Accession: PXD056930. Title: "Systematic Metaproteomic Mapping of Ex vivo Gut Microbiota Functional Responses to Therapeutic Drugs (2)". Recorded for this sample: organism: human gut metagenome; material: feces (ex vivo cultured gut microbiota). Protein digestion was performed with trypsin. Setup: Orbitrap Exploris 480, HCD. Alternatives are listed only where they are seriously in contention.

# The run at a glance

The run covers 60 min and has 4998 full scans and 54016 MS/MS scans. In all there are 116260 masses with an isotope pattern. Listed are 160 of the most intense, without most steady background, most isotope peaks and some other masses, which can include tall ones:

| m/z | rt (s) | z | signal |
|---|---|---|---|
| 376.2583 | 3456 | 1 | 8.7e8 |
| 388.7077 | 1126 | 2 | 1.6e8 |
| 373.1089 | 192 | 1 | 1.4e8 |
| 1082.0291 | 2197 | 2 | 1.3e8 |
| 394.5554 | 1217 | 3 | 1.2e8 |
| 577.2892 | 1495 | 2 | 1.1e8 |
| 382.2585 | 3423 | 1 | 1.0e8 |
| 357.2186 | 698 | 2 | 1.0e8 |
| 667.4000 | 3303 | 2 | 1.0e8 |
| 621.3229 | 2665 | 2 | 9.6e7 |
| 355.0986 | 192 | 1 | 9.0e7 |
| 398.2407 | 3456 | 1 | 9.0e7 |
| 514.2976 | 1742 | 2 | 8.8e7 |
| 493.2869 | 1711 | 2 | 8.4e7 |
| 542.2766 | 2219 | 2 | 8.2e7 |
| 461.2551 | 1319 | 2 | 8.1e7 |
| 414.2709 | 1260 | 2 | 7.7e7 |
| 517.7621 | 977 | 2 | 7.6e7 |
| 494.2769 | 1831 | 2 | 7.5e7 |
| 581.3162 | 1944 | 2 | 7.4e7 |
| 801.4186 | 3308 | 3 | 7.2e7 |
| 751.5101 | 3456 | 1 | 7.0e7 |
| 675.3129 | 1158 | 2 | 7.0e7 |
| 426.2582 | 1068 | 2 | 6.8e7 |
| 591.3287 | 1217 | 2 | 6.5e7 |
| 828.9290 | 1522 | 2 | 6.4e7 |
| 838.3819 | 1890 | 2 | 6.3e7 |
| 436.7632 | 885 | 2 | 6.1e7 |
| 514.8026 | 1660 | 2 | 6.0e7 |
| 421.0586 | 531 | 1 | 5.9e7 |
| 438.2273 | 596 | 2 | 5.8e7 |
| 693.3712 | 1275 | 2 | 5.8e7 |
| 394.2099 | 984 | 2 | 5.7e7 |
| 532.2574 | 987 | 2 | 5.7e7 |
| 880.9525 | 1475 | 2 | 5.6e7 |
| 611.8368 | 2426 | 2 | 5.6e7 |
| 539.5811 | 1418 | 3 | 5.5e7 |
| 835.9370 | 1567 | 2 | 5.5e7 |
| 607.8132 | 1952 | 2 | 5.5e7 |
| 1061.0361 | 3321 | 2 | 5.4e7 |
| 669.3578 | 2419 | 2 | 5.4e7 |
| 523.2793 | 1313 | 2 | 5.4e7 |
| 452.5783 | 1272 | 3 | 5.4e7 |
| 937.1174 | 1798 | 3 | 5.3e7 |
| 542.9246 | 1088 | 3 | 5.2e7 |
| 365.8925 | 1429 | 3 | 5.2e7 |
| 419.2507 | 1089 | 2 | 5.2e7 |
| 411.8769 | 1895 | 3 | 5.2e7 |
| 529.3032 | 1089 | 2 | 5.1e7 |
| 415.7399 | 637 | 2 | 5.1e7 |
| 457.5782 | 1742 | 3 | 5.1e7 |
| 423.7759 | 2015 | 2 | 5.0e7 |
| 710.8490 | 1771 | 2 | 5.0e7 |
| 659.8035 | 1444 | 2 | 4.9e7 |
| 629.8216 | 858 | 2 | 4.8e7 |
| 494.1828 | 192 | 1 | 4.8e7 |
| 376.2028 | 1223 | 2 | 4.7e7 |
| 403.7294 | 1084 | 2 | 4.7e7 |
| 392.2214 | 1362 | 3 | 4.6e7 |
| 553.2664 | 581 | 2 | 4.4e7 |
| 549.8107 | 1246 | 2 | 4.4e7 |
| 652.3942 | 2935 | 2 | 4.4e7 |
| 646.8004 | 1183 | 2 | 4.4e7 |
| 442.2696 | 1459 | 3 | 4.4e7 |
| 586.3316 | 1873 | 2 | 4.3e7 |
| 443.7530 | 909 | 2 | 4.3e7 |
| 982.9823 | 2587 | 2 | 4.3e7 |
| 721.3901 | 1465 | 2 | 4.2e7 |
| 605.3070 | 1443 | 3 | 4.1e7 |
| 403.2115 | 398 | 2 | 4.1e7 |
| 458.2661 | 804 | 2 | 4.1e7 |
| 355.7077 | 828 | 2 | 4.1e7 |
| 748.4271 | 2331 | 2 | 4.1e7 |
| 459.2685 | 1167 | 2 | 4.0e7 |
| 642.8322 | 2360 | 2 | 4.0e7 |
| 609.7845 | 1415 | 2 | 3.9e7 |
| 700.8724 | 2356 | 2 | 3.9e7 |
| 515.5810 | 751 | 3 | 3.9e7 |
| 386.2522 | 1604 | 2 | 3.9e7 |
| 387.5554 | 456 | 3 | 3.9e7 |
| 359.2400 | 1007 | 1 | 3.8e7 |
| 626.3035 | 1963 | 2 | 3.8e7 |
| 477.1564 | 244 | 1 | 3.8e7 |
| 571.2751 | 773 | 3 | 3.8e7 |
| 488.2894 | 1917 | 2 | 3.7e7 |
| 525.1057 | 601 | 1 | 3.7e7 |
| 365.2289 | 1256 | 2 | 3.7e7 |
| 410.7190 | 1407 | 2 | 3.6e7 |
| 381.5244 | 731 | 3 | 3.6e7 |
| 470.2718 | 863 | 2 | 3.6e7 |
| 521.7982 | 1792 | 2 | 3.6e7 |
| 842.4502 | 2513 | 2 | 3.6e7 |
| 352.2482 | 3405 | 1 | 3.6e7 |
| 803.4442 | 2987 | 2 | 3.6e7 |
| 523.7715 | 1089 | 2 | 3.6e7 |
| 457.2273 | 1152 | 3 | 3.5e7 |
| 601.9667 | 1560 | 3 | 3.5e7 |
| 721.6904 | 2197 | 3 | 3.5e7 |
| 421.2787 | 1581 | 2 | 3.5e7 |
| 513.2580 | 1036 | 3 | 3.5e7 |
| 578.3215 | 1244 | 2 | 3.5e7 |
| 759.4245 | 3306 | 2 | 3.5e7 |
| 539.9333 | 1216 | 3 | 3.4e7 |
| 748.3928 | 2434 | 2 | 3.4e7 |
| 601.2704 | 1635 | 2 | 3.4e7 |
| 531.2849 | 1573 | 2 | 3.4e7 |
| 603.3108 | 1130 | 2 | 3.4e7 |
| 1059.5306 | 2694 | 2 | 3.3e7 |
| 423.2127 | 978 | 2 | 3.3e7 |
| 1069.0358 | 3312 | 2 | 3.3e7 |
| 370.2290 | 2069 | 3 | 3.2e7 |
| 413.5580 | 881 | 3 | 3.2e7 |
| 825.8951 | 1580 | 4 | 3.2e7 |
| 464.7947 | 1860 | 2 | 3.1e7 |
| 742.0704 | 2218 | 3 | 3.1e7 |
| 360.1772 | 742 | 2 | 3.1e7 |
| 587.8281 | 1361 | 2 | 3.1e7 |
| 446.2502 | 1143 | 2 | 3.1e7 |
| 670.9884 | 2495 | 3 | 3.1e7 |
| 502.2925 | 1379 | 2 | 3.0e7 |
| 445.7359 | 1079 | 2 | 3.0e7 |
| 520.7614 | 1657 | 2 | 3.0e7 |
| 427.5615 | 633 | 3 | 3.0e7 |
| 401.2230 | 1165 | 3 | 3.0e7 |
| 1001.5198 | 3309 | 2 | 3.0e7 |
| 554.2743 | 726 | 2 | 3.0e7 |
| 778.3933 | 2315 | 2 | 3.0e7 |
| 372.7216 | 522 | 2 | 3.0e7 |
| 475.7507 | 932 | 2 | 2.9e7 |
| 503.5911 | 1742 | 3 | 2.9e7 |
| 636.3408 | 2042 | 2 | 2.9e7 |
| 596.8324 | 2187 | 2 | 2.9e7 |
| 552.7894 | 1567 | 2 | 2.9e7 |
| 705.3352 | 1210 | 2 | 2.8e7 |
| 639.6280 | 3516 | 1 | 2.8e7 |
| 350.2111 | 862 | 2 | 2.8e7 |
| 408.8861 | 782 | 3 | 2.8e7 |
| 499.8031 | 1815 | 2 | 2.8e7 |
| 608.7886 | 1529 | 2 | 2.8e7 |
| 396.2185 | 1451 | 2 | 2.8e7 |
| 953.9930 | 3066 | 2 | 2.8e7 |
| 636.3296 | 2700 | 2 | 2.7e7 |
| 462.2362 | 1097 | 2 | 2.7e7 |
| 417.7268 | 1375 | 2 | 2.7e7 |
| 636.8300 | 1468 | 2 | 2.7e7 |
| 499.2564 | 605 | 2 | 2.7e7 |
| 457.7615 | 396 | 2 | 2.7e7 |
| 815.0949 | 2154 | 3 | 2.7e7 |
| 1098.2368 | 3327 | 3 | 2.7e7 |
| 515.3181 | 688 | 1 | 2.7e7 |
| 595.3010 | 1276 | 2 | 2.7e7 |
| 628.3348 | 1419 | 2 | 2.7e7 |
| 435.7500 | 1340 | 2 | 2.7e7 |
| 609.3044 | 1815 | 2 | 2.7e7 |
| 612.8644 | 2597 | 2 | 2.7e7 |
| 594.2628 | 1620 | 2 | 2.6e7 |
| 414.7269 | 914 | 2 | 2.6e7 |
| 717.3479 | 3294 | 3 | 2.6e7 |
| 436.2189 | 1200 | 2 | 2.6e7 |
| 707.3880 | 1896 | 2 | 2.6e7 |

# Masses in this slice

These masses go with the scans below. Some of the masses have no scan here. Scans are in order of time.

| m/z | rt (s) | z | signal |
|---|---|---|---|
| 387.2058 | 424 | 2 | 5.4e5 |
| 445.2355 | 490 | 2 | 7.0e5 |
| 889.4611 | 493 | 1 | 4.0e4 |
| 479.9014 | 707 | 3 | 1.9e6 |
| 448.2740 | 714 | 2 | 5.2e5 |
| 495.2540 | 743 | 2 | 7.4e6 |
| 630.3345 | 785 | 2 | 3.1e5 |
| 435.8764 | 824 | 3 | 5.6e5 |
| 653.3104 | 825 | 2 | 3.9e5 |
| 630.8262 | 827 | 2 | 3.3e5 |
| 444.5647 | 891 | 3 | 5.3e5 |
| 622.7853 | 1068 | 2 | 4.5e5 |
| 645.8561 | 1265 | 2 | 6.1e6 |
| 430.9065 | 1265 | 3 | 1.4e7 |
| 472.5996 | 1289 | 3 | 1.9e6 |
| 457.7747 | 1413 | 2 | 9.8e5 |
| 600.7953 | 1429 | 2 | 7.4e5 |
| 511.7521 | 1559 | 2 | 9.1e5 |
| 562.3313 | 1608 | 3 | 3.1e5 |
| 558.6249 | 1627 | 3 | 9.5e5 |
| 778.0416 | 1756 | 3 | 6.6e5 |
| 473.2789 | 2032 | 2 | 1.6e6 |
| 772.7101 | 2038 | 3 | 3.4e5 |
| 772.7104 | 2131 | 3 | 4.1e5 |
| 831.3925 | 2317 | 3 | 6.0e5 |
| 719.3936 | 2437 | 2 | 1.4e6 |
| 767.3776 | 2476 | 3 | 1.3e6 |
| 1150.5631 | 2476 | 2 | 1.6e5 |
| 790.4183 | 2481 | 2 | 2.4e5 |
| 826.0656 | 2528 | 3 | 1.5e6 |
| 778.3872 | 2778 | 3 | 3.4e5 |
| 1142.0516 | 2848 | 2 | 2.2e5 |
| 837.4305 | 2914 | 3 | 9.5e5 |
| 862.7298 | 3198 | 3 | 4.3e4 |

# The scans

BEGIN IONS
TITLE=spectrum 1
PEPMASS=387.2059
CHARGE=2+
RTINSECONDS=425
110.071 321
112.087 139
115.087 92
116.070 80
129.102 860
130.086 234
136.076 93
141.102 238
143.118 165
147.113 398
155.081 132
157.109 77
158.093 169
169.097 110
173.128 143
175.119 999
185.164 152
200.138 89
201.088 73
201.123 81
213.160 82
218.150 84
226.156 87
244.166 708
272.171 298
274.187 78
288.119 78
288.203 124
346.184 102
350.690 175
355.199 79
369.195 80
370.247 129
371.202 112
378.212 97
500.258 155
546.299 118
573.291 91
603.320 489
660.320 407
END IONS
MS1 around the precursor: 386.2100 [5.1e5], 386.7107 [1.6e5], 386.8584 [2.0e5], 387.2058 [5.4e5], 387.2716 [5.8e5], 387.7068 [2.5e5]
Fragment matches:
- 147.11: y1+
- 244.17: y2+
- 573.29: y5+
- 660.32: y6+
- 201.12: b2+
- 129.10: y1-H2O+
- 130.09: y1-NH3+
- 226.16: y2-H2O+
- 355.20: y3-H2O+
- 173.13: a2+
- 288.12: int SEA
Interpretation: ISEAEPK (65%); something unlisted (35%)

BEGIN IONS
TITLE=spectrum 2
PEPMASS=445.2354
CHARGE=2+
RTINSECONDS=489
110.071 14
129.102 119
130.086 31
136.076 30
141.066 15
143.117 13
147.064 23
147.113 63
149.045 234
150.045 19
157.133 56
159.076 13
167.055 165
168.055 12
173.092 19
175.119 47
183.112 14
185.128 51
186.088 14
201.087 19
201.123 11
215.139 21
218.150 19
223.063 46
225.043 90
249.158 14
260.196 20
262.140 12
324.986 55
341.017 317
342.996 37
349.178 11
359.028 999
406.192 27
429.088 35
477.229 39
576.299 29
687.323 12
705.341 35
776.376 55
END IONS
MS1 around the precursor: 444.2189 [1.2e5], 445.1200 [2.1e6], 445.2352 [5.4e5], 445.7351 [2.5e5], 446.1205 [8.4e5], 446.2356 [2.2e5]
Fragment matches:
- 147.11: y1+
- 262.14: y2+
- 406.19: y4+
- 477.23: y5+
- 576.30: y6+
- 705.34: y7+
- 776.38: y8+
- 185.13: b2+
- 129.10: y1-H2O+
- 130.09: y1-NH3+
- 687.32: y7-H2O+
- 157.13: a2+
Interpretation: IAEVAGSDK (90%)

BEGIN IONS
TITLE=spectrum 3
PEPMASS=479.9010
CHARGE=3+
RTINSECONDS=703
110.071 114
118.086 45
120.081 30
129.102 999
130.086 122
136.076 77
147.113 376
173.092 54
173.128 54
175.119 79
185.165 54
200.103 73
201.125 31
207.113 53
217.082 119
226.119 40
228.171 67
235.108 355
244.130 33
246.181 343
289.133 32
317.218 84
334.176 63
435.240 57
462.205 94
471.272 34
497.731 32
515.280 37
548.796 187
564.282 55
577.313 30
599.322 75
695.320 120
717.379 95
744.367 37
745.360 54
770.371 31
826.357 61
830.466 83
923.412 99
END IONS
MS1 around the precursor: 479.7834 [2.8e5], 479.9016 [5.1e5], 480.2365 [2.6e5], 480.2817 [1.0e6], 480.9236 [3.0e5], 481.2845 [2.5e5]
Fragment matches:
- 147.11: y1+
- 435.24: y3+
- 564.28: y4+
- 695.32: y5+
- 826.36: y6+
- 923.41: y7+
- 462.21: y7++
- 497.73: y8++
- 228.17: b2+
- 515.28: b5+
- 129.10: y1-H2O+
- 130.09: y1-NH3+
Interpretation: VKTDAPMMEC(+57.02)KK (99%)

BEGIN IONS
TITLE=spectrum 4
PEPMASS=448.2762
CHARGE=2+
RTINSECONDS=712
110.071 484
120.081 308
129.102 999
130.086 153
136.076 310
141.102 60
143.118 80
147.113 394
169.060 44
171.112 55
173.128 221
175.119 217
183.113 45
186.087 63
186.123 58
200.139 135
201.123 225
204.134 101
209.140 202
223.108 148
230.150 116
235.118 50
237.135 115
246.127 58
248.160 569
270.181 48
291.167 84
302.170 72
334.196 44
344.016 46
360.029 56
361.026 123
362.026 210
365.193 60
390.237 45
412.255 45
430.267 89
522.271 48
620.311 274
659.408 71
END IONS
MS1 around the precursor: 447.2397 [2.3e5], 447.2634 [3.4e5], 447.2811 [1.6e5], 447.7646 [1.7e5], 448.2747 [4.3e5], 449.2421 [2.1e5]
Fragment matches:
- 147.11: y1+
- 204.13: y2+
- 291.17: y3+
- 390.24: y4+
- 659.41: y7+
- 237.14: b2+
- 129.10: y1-H2O+
- 130.09: y1-NH3+
- 186.12: y2-H2O+
- 209.14: a2+
- 270.18: int VIG
- 110.07: imm(H)
Interpretation: HVIGVVSGK (80%); HVRLKDK (10%)
The evidence is split between these peptides.

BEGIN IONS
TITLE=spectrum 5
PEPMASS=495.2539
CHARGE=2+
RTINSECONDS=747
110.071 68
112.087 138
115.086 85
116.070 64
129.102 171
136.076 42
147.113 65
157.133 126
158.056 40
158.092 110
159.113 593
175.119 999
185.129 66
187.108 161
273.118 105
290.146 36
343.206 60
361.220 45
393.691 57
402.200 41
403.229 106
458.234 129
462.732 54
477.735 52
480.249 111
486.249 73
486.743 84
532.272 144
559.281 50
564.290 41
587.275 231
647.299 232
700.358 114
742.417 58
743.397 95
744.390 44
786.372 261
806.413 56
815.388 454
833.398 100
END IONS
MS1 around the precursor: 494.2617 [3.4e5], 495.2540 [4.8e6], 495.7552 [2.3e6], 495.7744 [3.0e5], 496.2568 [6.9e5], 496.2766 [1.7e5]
Fragment matches:
- 175.12: y1+
- 290.15: y2+
- 403.23: y3+
- 532.27: y4+
- 647.30: y5+
- 402.20: y6++
- 187.11: b2+
- 343.21: b3+
- 458.23: b4+
- 587.28: b5+
- 700.36: b6+
- 815.39: b7+
- 158.09: y1-NH3+
- 273.12: y2-NH3+
- 786.37: y6-NH3+
- 393.69: y6-NH3++
- 159.11: a2+
- 559.28: a5+
- 486.25: precursor-H2O++
- 486.74: precursor-NH3++
- 112.09: imm(R-NH3)
Interpretation: SVRDEIDR (90%)

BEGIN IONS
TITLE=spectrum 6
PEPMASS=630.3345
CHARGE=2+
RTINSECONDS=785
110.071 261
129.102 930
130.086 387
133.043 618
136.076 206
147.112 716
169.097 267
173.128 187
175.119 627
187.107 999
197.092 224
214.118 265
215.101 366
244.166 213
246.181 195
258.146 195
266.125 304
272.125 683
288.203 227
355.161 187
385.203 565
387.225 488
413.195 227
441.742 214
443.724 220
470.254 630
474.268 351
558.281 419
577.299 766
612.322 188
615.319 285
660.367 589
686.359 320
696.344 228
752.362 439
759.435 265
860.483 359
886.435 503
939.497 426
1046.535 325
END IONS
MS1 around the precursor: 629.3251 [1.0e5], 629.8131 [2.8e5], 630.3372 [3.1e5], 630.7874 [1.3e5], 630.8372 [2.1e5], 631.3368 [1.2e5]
Fragment matches:
- 147.11: y1+
- 474.27: y4+
- 660.37: y6+
- 759.44: y7+
- 860.48: y8+
- 214.12: b2+
- 129.10: y1-H2O+
- 130.09: y1-NH3+
- 258.15: y2-NH3+
- 197.09: b2-NH3+
- 387.23: int TVSV
Interpretation: VNGETVSVAQQK (99%)

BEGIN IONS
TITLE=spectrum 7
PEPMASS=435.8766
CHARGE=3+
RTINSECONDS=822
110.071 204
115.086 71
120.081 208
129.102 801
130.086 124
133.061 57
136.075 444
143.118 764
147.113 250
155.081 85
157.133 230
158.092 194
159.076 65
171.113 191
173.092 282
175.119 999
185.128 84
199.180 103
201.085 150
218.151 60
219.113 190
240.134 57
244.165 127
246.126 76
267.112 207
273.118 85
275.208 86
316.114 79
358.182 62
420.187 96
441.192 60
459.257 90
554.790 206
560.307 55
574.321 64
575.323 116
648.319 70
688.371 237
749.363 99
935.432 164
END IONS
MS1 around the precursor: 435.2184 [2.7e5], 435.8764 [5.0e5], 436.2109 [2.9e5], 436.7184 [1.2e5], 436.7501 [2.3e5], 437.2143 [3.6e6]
Fragment matches:
- 147.11: y1+
- 275.21: y2+
- 648.32: y5+
- 749.36: y6+
- 935.43: y8+
- 171.11: b2+
- 129.10: y1-H2O+
- 130.09: y1-NH3+
- 143.12: a2+
- 316.11: int AED
Interpretation: GLAEDATDEEKK (99%)

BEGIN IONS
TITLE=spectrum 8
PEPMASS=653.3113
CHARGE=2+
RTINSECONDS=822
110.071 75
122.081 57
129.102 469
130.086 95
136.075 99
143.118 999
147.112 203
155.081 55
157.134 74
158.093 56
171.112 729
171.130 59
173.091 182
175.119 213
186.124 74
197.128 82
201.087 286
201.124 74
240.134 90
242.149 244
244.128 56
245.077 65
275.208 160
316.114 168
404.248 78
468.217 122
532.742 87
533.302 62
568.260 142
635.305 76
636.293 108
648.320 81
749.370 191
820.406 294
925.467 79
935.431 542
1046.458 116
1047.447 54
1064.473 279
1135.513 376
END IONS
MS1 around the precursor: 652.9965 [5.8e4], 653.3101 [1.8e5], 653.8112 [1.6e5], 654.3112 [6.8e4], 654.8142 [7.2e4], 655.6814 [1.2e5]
The same neutral mass as scan 7, in a different charge state and at about the same time. Shared peaks include that scan's b2+, y1+, y2+, y5+, y6+ and y8+.
Fragment matches:
- 147.11: y1+
- 275.21: y2+
- 404.25: y3+
- 533.30: y4+
- 648.32: y5+
- 749.37: y6+
- 820.41: y7+
- 935.43: y8+
- 468.22: y8++
- 1064.47: y9+
- 532.74: y9++
- 1135.51: y10+
- 568.26: y10++
- 171.11: b2+
- 242.15: b3+
- 129.10: y1-H2O+
- 130.09: y1-NH3+
- 1046.46: y9-H2O+
- 1047.45: y9-NH3+
- 143.12: a2+
- 155.08: int AT-H2O
- 173.09: int AT
- 201.09: int AE
- 245.08: int ED
- 316.11: int AED
Interpretation: GLAEDATDEEKK (99%)

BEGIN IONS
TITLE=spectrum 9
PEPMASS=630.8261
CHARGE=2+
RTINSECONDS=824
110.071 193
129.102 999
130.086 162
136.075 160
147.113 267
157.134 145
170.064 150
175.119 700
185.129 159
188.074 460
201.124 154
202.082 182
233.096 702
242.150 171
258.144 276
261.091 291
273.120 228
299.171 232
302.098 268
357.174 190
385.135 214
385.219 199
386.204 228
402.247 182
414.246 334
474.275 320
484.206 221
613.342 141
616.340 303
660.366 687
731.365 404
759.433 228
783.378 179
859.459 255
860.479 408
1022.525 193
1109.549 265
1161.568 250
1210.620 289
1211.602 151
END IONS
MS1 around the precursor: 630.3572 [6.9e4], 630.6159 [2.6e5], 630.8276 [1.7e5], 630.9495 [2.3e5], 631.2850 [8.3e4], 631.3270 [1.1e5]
Relative to scan 6, this peptide measures about 0.98 Da heavier. The peaks in common include scan 6's y1+, y6+, y7+ and y8+.
Fragment matches:
- 147.11: y1+
- 660.37: y6+
- 759.43: y7+
- 860.48: y8+
- 1161.57: y11+
- 129.10: y1-H2O+
- 130.09: y1-NH3+
- 258.14: y2-NH3+
- 385.22: y3-H2O+
- 386.20: y3-NH3+
- 484.21: b5-H2O+
- 299.17: int VAQ
- 302.10: int N(+0.98)GE
Interpretation: VN(+0.98)GETVSVAQQK (99%)

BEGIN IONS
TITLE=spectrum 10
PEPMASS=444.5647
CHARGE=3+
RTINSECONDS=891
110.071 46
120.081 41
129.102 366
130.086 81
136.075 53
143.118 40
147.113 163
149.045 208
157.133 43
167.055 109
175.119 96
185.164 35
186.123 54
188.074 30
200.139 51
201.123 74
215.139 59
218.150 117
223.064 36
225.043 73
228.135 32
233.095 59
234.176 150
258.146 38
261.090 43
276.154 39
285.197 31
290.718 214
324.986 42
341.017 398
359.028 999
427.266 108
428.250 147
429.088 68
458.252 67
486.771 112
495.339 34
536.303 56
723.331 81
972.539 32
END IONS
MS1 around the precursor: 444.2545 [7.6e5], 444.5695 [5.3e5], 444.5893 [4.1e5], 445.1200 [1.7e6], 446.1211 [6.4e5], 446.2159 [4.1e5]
Fragment matches:
- 175.12: y1+
- 458.25: y3+
- 972.54: y9+
- 486.77: y9++
- 536.30: y10++
- 261.09: b2+
- 233.10: a2+
Interpretation: MEVSGGGKKPWR (90%)

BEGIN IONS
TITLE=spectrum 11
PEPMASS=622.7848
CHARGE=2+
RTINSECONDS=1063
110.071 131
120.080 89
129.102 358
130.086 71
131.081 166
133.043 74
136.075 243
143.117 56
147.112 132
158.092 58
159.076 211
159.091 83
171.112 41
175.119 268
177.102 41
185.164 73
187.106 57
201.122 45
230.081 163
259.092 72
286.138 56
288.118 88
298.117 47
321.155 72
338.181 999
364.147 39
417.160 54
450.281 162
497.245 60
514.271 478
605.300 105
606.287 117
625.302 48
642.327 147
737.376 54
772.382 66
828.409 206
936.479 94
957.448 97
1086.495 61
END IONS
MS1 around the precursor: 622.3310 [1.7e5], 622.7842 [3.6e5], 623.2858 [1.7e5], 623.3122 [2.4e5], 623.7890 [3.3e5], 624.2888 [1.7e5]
Fragment matches:
- 175.12: y1+
- 514.27: y4+
- 642.33: y5+
- 828.41: y6+
- 957.45: y7+
- 1086.50: y8+
- 159.08: b2+
- 288.12: b3+
- 417.16: b4+
- 158.09: y1-NH3+
- 497.25: y4-NH3+
- 625.30: y5-NH3+
- 131.08: a2+
- 159.09: imm(W)
Interpretation: SAEEWQPQNR (99%)

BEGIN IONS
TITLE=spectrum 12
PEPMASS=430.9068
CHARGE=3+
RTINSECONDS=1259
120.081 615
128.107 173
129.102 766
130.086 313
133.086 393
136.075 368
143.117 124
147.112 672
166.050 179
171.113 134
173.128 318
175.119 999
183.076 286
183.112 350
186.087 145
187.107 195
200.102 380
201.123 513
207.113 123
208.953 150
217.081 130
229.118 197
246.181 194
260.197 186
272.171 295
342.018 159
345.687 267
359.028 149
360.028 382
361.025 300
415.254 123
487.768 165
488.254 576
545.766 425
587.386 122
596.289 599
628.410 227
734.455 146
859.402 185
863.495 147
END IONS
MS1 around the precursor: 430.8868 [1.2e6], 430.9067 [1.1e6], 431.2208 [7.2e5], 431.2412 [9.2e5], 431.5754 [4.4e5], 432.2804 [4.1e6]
Fragment matches:
- 147.11: y1+
- 246.18: y2+
- 173.13: y3++
- 587.39: y5+
- 734.46: y6+
- 863.50: y7+
- 200.10: b2+
- 129.10: y1-H2O+
- 130.09: y1-NH3+
- 487.77: y8-H2O++
- 183.08: b2-NH3+
- 120.08: imm(F)
Interpretation: AQVEEFNKVVK (99%)

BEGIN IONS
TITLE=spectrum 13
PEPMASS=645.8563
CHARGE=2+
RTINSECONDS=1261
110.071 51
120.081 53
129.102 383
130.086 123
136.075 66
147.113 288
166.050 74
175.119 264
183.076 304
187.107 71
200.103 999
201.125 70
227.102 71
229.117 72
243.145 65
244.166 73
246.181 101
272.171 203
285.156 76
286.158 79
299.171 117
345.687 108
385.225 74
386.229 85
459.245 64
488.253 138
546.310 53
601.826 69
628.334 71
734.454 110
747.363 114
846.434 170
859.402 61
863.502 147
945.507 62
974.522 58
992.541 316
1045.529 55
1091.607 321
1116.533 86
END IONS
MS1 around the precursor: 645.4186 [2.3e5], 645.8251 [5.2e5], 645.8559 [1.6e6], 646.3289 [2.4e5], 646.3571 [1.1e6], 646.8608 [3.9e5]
The same neutral mass as scan 12, in a different charge state and at about the same time. The peaks in common include scan 12's b2+, y1+, y2+, y6+ and y7+.
Fragment matches:
- 147.11: y1+
- 246.18: y2+
- 734.45: y6+
- 863.50: y7+
- 992.54: y8+
- 1091.61: y9+
- 546.31: y9++
- 200.10: b2+
- 299.17: b3+
- 1045.53: b9+
- 129.10: y1-H2O+
- 130.09: y1-NH3+
- 974.52: y8-H2O+
- 601.83: y10-NH3++
- 183.08: b2-NH3+
- 229.12: int VE
- 243.15: int NK
- 120.08: imm(F)
Interpretation: AQVEEFNKVVK (99%)

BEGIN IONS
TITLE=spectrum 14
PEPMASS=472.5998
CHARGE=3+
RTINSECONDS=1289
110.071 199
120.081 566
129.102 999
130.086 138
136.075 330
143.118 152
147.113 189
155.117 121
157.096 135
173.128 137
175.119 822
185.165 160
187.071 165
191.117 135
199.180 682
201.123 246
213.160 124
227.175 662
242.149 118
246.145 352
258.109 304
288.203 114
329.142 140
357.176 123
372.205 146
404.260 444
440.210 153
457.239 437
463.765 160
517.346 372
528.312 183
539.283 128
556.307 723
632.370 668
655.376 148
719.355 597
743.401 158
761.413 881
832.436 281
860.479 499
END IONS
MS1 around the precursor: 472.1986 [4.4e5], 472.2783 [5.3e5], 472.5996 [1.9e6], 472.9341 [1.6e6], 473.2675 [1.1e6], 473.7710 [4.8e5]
Fragment matches:
- 175.12: y1+
- 404.26: y3+
- 517.35: y4+
- 632.37: y5+
- 761.41: y6+
- 860.48: y7+
- 457.24: b5+
- 556.31: b6+
- 655.38: b7+
- 743.40: y6-H2O+
- 372.21: y6-H2O++
- 440.21: b5-NH3+
- 539.28: b6-NH3+
- 528.31: a6+
- 187.07: int AD
- 242.15: int AAV
- 258.11: int ADA
- 329.14: int ADAA
- 357.18: int DAAV
Interpretation: KADAAVVEDITKR (99%)

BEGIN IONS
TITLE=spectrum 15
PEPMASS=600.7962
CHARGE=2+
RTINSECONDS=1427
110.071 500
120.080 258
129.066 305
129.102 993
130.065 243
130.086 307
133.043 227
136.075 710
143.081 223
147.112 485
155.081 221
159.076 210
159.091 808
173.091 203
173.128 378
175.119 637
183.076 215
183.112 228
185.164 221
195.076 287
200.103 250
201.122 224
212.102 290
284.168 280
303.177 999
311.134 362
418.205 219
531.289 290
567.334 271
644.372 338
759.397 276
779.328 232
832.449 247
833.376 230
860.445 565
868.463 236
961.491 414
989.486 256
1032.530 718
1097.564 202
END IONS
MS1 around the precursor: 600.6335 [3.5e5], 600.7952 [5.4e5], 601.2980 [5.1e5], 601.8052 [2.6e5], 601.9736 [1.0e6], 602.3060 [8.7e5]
Fragment matches:
- 175.12: y1+
- 303.18: y2+
- 418.21: y3+
- 531.29: y4+
- 644.37: y5+
- 759.40: y6+
- 860.45: y7+
- 989.49: y8+
- 212.10: b2+
- 195.08: b2-NH3+
Interpretation: NPETDIIDQR (99%)

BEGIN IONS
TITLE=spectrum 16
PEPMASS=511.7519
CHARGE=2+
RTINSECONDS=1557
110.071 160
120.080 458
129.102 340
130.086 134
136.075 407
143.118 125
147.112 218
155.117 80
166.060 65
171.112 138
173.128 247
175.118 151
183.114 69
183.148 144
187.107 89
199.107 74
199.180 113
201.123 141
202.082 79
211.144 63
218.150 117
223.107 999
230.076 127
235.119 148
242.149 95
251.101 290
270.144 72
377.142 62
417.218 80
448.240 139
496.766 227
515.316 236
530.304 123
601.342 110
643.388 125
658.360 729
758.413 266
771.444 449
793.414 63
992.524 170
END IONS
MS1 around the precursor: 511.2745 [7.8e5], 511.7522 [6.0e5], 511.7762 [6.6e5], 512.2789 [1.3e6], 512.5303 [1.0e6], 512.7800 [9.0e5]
Fragment matches:
- 147.11: y1+
- 218.15: y2+
- 515.32: y5+
- 793.41: y7+
- 230.08: b2+
- 377.14: b3+
- 129.10: y1-H2O+
- 130.09: y1-NH3+
- 201.12: y2-NH3+
- 202.08: a2+
- 120.08: imm(F)
Interpretation: NDFMPTVAK (99%)

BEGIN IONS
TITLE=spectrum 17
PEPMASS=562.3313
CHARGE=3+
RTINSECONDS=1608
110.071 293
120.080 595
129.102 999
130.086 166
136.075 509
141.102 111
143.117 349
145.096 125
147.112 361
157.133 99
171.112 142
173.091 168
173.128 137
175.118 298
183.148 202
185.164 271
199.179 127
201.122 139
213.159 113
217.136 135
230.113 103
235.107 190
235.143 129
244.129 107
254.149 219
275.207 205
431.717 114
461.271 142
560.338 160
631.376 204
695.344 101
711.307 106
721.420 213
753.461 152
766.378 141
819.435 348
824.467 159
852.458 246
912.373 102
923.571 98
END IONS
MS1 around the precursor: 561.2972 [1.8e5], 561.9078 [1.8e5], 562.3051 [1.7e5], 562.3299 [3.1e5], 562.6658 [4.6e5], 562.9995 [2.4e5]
Fragment matches:
- 147.11: y1+
- 275.21: y2+
- 461.27: y4+
- 560.34: y5+
- 631.38: y6+
- 819.44: y8+
- 753.46: b7+
- 923.57: b9+
- 129.10: y1-H2O+
- 130.09: y1-NH3+
Interpretation: KIVINQGLGMAVADKK (99%)

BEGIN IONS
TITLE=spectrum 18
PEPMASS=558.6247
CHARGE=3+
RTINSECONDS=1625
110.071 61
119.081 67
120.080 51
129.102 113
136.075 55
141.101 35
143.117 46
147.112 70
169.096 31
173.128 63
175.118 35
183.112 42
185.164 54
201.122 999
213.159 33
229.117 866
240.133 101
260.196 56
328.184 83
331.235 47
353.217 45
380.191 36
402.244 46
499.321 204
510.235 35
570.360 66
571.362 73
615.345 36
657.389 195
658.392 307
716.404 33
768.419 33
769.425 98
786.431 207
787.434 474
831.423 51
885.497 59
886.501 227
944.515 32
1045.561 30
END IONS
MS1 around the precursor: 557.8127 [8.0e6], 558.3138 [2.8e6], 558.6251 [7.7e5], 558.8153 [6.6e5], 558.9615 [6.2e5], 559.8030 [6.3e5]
Fragment matches:
- 175.12: y1+
- 402.24: y4+
- 716.40: y8+
- 831.42: y9+
- 944.52: y10+
- 1045.56: y11+
- 110.07: imm(H)
- 136.08: imm(Y)
Interpretation: TQYVHTLN(+0.98)GSGLAVGR (80%); something unlisted (20%)

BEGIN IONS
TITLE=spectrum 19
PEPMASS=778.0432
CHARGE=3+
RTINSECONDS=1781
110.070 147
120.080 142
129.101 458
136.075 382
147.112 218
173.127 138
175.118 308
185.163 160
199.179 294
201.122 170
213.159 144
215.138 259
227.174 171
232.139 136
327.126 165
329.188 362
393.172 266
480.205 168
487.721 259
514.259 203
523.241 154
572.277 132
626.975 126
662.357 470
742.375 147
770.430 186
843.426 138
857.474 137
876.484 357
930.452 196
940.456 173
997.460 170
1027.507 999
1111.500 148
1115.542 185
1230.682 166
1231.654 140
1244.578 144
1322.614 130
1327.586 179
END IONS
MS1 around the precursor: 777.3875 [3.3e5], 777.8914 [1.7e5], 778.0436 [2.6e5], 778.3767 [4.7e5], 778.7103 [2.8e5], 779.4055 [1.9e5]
Fragment matches:
- 175.12: y1+
- 329.19: y3+
- 572.28: y6+
- 742.38: y8+
- 843.43: y9+
- 930.45: y10+
- 1027.51: y11+
- 514.26: y11++
- 487.72: b9++
- 523.24: b10++
Interpretation: C(+57.02)DKPVAM(+15.99)VGAM(+15.99)LPSTGLGADGPR (90%)

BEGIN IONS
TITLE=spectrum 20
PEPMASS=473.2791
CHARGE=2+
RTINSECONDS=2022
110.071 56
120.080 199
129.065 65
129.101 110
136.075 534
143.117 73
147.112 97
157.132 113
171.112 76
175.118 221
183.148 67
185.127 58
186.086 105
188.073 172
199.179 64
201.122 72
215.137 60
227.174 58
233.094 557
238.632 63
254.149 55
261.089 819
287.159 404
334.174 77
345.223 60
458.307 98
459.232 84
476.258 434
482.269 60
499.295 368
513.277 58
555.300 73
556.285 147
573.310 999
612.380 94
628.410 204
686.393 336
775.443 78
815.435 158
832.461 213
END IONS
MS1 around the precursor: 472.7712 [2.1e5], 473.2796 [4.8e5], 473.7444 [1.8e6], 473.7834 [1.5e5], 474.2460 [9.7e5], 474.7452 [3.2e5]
Fragment matches:
- 175.12: y1+
- 499.30: y4+
- 612.38: y5+
- 775.44: y6+
- 832.46: y7+
- 171.11: b2+
- 334.17: b3+
- 482.27: y4-NH3+
- 815.44: y7-NH3+
- 143.12: a2+
- 136.08: imm(Y)
Interpretation: LGYLPNIR (99%)

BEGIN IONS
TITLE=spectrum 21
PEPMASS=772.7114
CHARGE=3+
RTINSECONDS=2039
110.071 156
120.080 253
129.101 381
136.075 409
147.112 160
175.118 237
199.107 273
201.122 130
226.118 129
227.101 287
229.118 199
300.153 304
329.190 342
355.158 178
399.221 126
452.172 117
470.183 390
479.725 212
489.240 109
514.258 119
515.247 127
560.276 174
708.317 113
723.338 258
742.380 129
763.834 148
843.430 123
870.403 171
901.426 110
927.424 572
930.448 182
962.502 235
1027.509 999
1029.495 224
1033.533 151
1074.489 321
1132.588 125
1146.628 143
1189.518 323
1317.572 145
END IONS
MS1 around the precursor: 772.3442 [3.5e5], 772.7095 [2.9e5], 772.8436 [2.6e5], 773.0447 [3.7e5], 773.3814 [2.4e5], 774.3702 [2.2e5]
Relative to scan 19, the neutral mass is about 16.00 Da lighter. Recurring here: that scan's y1+, y3+, y8+, y9+, y10+, y11+ and y11++. Moved by the same mass, divided by the ion's charge: that scan's b9++ to 479.73.
Fragment matches:
- 175.12: y1+
- 329.19: y3+
- 515.25: y5+
- 742.38: y8+
- 843.43: y9+
- 930.45: y10+
- 1027.51: y11+
- 514.26: y11++
- 901.43: b8+
- 479.73: b9++
- 1029.50: b10+
- 399.22: int LPST
Interpretation: C(+57.02)DKPVAMVGAM(+15.99)LPSTGLGADGPR (90%)

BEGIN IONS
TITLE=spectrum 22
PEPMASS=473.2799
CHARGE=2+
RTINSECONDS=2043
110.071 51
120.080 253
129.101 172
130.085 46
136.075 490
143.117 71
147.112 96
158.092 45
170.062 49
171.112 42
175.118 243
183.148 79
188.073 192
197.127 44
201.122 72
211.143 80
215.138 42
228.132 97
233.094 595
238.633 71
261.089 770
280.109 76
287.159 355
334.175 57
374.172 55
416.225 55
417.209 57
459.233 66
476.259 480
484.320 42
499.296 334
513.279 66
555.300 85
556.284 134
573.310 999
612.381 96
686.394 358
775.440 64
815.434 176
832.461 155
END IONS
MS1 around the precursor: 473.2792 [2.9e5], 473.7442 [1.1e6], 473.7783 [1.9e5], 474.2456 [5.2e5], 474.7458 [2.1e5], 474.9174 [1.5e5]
Same precursor as scan 20 and at about the same time. The peaks in common include that scan's b2+, b3+, y1+, y4+, y5+, y6+ and y7+.
Fragment matches:
- 175.12: y1+
- 499.30: y4+
- 612.38: y5+
- 775.44: y6+
- 832.46: y7+
- 171.11: b2+
- 334.18: b3+
- 158.09: y1-NH3+
- 815.43: y7-NH3+
- 143.12: a2+
- 136.08: imm(Y)
Interpretation: LGYLPNIR (99%)
Another precursor seems to contribute: MELPPGFR [z=2] - b2+ 261.09, b3+ 374.17, y4+ 476.26, y5+ 573.31, y6+ 686.39

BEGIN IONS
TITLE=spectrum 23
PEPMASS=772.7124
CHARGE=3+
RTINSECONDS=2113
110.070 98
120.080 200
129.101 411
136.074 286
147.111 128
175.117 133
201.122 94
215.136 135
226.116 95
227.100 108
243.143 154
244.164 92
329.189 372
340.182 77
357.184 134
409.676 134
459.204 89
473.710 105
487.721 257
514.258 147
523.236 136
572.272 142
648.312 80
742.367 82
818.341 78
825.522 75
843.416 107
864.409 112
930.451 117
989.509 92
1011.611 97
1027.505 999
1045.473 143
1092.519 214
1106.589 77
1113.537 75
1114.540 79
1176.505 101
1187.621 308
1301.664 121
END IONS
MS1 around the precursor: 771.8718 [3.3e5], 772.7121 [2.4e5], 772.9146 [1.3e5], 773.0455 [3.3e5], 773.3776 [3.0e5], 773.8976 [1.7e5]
The same precursor as scan 21. A modification may sit on another residue here, which would move the fragments between the two sites. Recurring here: that scan's y1+, y3+, y8+, y9+, y10+, y11+ and y11++.
Fragment matches:
- 175.12: y1+
- 329.19: y3+
- 572.27: y6+
- 742.37: y8+
- 843.42: y9+
- 930.45: y10+
- 1027.51: y11+
- 514.26: y11++
- 818.34: b7+
- 409.68: b7++
- 459.20: b8++
- 487.72: b9++
- 1045.47: b10+
- 523.24: b10++
- 1176.51: b11+
- 864.41: b17-NH3++
Interpretation: C(+57.02)DKPVAM(+15.99)VGAMLPSTGLGADGPR (90%)

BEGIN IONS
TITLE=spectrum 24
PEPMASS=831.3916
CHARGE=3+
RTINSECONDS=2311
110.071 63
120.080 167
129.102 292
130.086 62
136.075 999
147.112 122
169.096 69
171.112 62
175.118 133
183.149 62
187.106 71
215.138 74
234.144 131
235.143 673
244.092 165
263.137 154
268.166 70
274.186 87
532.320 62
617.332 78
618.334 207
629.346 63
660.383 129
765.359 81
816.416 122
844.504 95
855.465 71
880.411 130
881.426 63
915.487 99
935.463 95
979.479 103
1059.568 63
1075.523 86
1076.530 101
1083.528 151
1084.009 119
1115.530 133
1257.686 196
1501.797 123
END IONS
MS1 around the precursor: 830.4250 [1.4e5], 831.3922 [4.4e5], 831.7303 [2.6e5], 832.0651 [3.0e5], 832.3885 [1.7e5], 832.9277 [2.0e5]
Fragment matches:
- 147.11: y1+
- 234.14: y2+
- 765.36: y7+
- 935.46: y9+
- 1501.80: y14+
- 1115.53: y20++
- 263.14: b2+
- 129.10: y1-H2O+
- 130.09: y1-NH3+
- 816.42: y15-NH3++
- 235.14: a2+
- 171.11: int LG
- 215.14: int IT
- 136.08: imm(Y)
Interpretation: YVDSDYTM(+15.99)PIKDLGITDSDISK (90%)

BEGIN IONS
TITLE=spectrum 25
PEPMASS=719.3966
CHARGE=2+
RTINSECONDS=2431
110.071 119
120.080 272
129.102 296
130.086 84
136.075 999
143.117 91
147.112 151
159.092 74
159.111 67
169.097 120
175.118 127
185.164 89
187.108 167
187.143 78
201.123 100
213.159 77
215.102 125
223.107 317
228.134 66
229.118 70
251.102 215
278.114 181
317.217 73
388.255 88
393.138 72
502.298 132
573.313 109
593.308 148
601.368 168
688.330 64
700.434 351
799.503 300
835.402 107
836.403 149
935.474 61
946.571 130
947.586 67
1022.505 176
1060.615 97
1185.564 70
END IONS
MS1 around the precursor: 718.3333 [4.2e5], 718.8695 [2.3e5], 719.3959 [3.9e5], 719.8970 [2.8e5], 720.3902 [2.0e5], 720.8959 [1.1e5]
Fragment matches:
- 147.11: y1+
- 317.22: y3+
- 388.26: y4+
- 502.30: y5+
- 601.37: y6+
- 700.43: y7+
- 799.50: y8+
- 946.57: y9+
- 1060.62: y10+
- 215.10: b2+
- 129.10: y1-H2O+
- 130.09: y1-NH3+
- 187.11: a2+
- 278.11: int YN
- 393.14: int DYN
- 120.08: imm(F)
- 136.08: imm(Y)
Interpretation: VDYNFVVVNAGLK (90%)

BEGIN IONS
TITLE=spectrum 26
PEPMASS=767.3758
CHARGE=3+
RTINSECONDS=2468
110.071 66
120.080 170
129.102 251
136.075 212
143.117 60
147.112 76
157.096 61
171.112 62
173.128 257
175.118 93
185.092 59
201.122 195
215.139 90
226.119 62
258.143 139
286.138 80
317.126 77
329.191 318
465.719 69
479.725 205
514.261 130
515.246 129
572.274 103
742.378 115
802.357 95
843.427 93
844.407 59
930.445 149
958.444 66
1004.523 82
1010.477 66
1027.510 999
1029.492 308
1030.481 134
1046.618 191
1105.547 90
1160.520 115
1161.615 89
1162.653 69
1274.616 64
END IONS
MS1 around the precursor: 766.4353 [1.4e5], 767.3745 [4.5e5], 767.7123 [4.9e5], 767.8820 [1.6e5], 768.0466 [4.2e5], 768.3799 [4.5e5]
Relative to scan 21, this peptide measures about 16.01 Da lighter. Shared peaks include scan 21's b9++, b10+, y1+, y3+, y8+, y9+, y11+ and y11++.
Fragment matches:
- 175.12: y1+
- 329.19: y3+
- 572.27: y6+
- 742.38: y8+
- 843.43: y9+
- 1027.51: y11+
- 514.26: y11++
- 802.36: b7+
- 958.44: b9+
- 479.73: b9++
- 1029.49: b10+
- 515.25: b10++
- 1160.52: b11+
- 1010.48: y11-NH3+
- 1004.52: y21-NH3++
- 930.45: a9+
- 129.10: int VG-CO
- 143.12: int VA-CO
- 157.10: int VG
- 171.11: int VA
- 185.09: int PS
- 286.14: int PST
Interpretation: C(+57.02)DKPVAMVGAMLPSTGLGADGPR (90%)

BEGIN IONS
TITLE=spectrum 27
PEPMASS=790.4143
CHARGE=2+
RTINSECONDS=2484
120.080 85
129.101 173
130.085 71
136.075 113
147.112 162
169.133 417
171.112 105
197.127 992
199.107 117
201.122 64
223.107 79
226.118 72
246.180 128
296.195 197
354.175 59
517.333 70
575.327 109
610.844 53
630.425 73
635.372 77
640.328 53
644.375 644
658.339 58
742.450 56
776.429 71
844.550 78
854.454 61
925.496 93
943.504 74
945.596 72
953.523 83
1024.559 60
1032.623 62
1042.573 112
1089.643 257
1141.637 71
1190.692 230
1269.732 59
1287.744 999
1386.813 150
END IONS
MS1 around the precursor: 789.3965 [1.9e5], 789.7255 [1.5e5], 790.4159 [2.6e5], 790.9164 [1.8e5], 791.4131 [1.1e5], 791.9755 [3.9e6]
Fragment matches:
- 147.11: y1+
- 776.43: y7+
- 129.10: y1-H2O+
- 130.09: y1-NH3+
- 223.11: a2+
- 136.08: imm(Y)
Interpretation: SYSPQQISAMVLQK (60%); something unlisted (40%)

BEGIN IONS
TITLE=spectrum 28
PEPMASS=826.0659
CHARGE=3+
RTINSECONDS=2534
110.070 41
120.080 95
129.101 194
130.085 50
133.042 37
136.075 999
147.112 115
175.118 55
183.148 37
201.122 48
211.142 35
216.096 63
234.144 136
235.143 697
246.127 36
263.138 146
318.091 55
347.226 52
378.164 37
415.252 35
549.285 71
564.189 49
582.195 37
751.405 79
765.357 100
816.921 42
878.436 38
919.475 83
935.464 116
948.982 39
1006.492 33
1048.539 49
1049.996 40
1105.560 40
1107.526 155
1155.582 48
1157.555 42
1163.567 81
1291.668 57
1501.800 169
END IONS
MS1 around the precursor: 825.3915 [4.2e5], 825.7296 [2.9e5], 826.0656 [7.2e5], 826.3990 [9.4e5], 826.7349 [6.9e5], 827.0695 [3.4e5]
Compared with scan 24, the neutral mass is about 15.98 Da lighter. The peaks in common include that scan's b2+, y1+, y2+, y7+, y9+ and y14+. Shifted by that mass, divided by the ion's charge: scan 24's y20++ to 1107.53.
Fragment matches:
- 147.11: y1+
- 234.14: y2+
- 347.23: y3+
- 549.29: y5+
- 765.36: y7+
- 878.44: y8+
- 935.46: y9+
- 1048.54: y10+
- 1163.57: y11+
- 1291.67: y12+
- 1501.80: y14+
- 751.41: y14++
- 816.92: y15++
- 948.98: y17++
- 1006.49: y18++
- 1050.00: y19++
- 1107.53: y20++
- 263.14: b2+
- 378.16: b3+
- 129.10: y1-H2O+
- 130.09: y1-NH3+
- 235.14: a2+
- 183.15: int PI-CO
- 201.12: int IS
- 211.14: int PI
- 318.09: int DSD
- 136.08: imm(Y)
Interpretation: YVDSDYTMPIKDLGITDSDISK (99%)

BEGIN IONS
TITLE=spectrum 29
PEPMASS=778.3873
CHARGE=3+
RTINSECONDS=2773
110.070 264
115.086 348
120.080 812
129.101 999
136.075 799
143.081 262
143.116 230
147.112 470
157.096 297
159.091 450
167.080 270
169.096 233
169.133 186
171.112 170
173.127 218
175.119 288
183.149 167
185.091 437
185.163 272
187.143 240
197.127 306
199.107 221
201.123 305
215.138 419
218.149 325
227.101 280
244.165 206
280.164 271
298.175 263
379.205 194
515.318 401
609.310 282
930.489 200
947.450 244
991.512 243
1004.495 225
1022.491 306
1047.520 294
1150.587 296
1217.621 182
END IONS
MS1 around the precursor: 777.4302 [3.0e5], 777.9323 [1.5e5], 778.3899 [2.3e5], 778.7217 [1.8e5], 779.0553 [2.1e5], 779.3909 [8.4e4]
Relative to scan 16, this peptide measures about 1310.65 Da heavier. Recurring here: that scan's y1+, y2+ and y5+.
Fragment matches:
- 147.11: y1+
- 218.15: y2+
- 515.32: y5+
- 1022.49: y9+
- 1150.59: y10+
- 947.45: y16++
- 1047.52: y18++
- 143.08: b2+
- 129.10: y1-H2O+
- 201.12: y2-NH3+
- 115.09: a2+
- 280.16: int PSL-H2O
- 298.18: int PSL
- 120.08: imm(F)
- 159.09: imm(W)
Interpretation: AAPSLVDDEWVKNDFMPTVAK (90%)

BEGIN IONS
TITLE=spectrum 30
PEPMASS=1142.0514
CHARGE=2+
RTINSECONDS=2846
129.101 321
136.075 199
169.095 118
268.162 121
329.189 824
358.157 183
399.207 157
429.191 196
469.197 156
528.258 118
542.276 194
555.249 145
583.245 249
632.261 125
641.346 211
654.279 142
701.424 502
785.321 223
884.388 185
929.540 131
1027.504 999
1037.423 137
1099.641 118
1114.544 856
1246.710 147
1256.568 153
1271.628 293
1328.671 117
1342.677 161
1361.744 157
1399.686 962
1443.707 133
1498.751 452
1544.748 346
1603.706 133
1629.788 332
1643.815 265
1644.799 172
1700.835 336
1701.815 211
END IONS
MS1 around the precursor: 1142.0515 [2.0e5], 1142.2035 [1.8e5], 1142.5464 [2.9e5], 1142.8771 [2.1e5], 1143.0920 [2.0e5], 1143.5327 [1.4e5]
Fragment matches:
- 329.19: y3+
- 1027.50: y11+
- 1271.63: y13+
- 1399.69: y15+
- 1498.75: y16+
- 1629.79: y17+
- 1700.84: y18+
- 583.25: b5+
- 654.28: b6+
- 785.32: b7+
- 884.39: b8+
- 1256.57: b12+
- 555.25: y6-NH3+
- 268.16: int PVA
Interpretation: C(+39.99)DKPVAMVGAMLPSTGLGADGPR (35%); something unlisted (65%)

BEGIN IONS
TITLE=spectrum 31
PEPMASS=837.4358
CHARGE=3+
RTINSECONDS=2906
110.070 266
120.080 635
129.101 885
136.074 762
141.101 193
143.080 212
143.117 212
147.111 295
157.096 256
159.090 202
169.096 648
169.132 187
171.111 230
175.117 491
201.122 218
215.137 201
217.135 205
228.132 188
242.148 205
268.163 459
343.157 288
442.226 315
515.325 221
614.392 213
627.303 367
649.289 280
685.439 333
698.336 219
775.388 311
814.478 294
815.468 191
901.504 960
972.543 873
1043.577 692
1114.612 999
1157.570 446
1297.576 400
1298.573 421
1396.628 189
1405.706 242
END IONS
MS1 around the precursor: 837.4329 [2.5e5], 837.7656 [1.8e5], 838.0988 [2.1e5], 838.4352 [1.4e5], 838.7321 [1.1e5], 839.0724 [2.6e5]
Fragment matches:
- 175.12: y1+
- 515.33: y4+
- 614.39: y5+
- 685.44: y6+
- 814.48: y7+
- 901.50: y8+
- 972.54: y9+
- 1043.58: y10+
- 1114.61: y11+
- 157.10: b2+
- 1297.58: b13+
- 649.29: b13++
- 1396.63: b14+
- 129.10: a2+
- 143.08: int AA
- 143.12: int VA-CO
- 171.11: int VA
- 201.12: int VT
- 228.13: int NL
- 242.15: int VAA
- 343.16: int DGVA
- 110.07: imm(H)
- 120.08: imm(F)
- 1298.57: b13+ isotope
Interpretation: GVTPVHFDSANDGVAAASEAVNLLR (90%)

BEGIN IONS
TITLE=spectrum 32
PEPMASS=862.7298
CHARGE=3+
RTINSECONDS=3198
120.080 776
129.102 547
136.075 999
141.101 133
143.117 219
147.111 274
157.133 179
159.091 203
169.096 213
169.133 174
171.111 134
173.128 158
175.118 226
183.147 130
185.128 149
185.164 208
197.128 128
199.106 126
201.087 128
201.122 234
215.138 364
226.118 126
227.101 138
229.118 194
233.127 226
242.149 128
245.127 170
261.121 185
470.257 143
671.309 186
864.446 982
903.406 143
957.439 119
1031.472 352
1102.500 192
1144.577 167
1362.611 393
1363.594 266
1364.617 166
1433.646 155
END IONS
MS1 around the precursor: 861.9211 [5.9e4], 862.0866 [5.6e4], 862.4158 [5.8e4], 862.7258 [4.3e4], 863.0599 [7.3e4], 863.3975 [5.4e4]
Fragment matches:
- 175.12: y1+
- 671.31: y5+
- 903.41: y7+
- 1031.47: y9+
- 1102.50: y10+
- 1362.61: y12+
- 1433.65: y13+
- 120.08: imm(F)
- 136.08: imm(Y)
Interpretation: TASESAAMQYIAPYAGATMGEYFR (90%)

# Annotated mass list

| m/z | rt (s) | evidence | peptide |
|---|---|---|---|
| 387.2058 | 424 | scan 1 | ISEAEPK (uncertain) |
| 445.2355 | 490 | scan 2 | IAEVAGSDK |
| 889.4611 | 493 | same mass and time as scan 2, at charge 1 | IAEVAGSDK |
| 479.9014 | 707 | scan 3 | VKTDAPMMEC(+57.02)KK |
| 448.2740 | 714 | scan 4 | HVIGVVSGK (uncertain) |
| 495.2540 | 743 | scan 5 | SVRDEIDR |
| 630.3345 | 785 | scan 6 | VNGETVSVAQQK |
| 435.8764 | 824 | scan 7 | GLAEDATDEEKK |
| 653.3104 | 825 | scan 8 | GLAEDATDEEKK |
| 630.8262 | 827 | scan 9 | VN(+0.98)GETVSVAQQK |
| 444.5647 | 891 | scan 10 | MEVSGGGKKPWR |
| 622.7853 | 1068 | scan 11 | SAEEWQPQNR |
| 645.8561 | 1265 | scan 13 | AQVEEFNKVVK |
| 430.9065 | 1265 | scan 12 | AQVEEFNKVVK |
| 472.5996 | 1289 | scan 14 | KADAAVVEDITKR |
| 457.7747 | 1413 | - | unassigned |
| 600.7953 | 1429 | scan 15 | NPETDIIDQR |
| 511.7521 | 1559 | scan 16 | NDFMPTVAK |
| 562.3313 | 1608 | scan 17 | KIVINQGLGMAVADKK |
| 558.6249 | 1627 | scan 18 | TQYVHTLN(+0.98)GSGLAVGR (uncertain) |
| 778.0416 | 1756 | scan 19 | C(+57.02)DKPVAM(+15.99)VGAM(+15.99)LPSTGLGADGPR |
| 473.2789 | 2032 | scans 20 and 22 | LGYLPNIR |
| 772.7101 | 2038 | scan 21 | C(+57.02)DKPVAMVGAM(+15.99)LPSTGLGADGPR |
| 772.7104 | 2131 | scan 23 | C(+57.02)DKPVAM(+15.99)VGAMLPSTGLGADGPR |
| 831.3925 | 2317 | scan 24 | YVDSDYTM(+15.99)PIKDLGITDSDISK |
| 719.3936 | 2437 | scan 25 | VDYNFVVVNAGLK |
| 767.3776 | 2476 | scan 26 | C(+57.02)DKPVAMVGAMLPSTGLGADGPR |
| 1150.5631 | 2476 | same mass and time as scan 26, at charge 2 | C(+57.02)DKPVAMVGAMLPSTGLGADGPR |
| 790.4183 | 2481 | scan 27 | SYSPQQISAMVLQK (uncertain) |
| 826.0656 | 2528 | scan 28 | YVDSDYTMPIKDLGITDSDISK |
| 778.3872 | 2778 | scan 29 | AAPSLVDDEWVKNDFMPTVAK |
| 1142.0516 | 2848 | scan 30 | C(+39.99)DKPVAMVGAMLPSTGLGADGPR (only a guess) |
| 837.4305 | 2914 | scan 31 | GVTPVHFDSANDGVAAASEAVNLLR |
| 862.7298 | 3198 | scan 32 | TASESAAMQYIAPYAGATMGEYFR |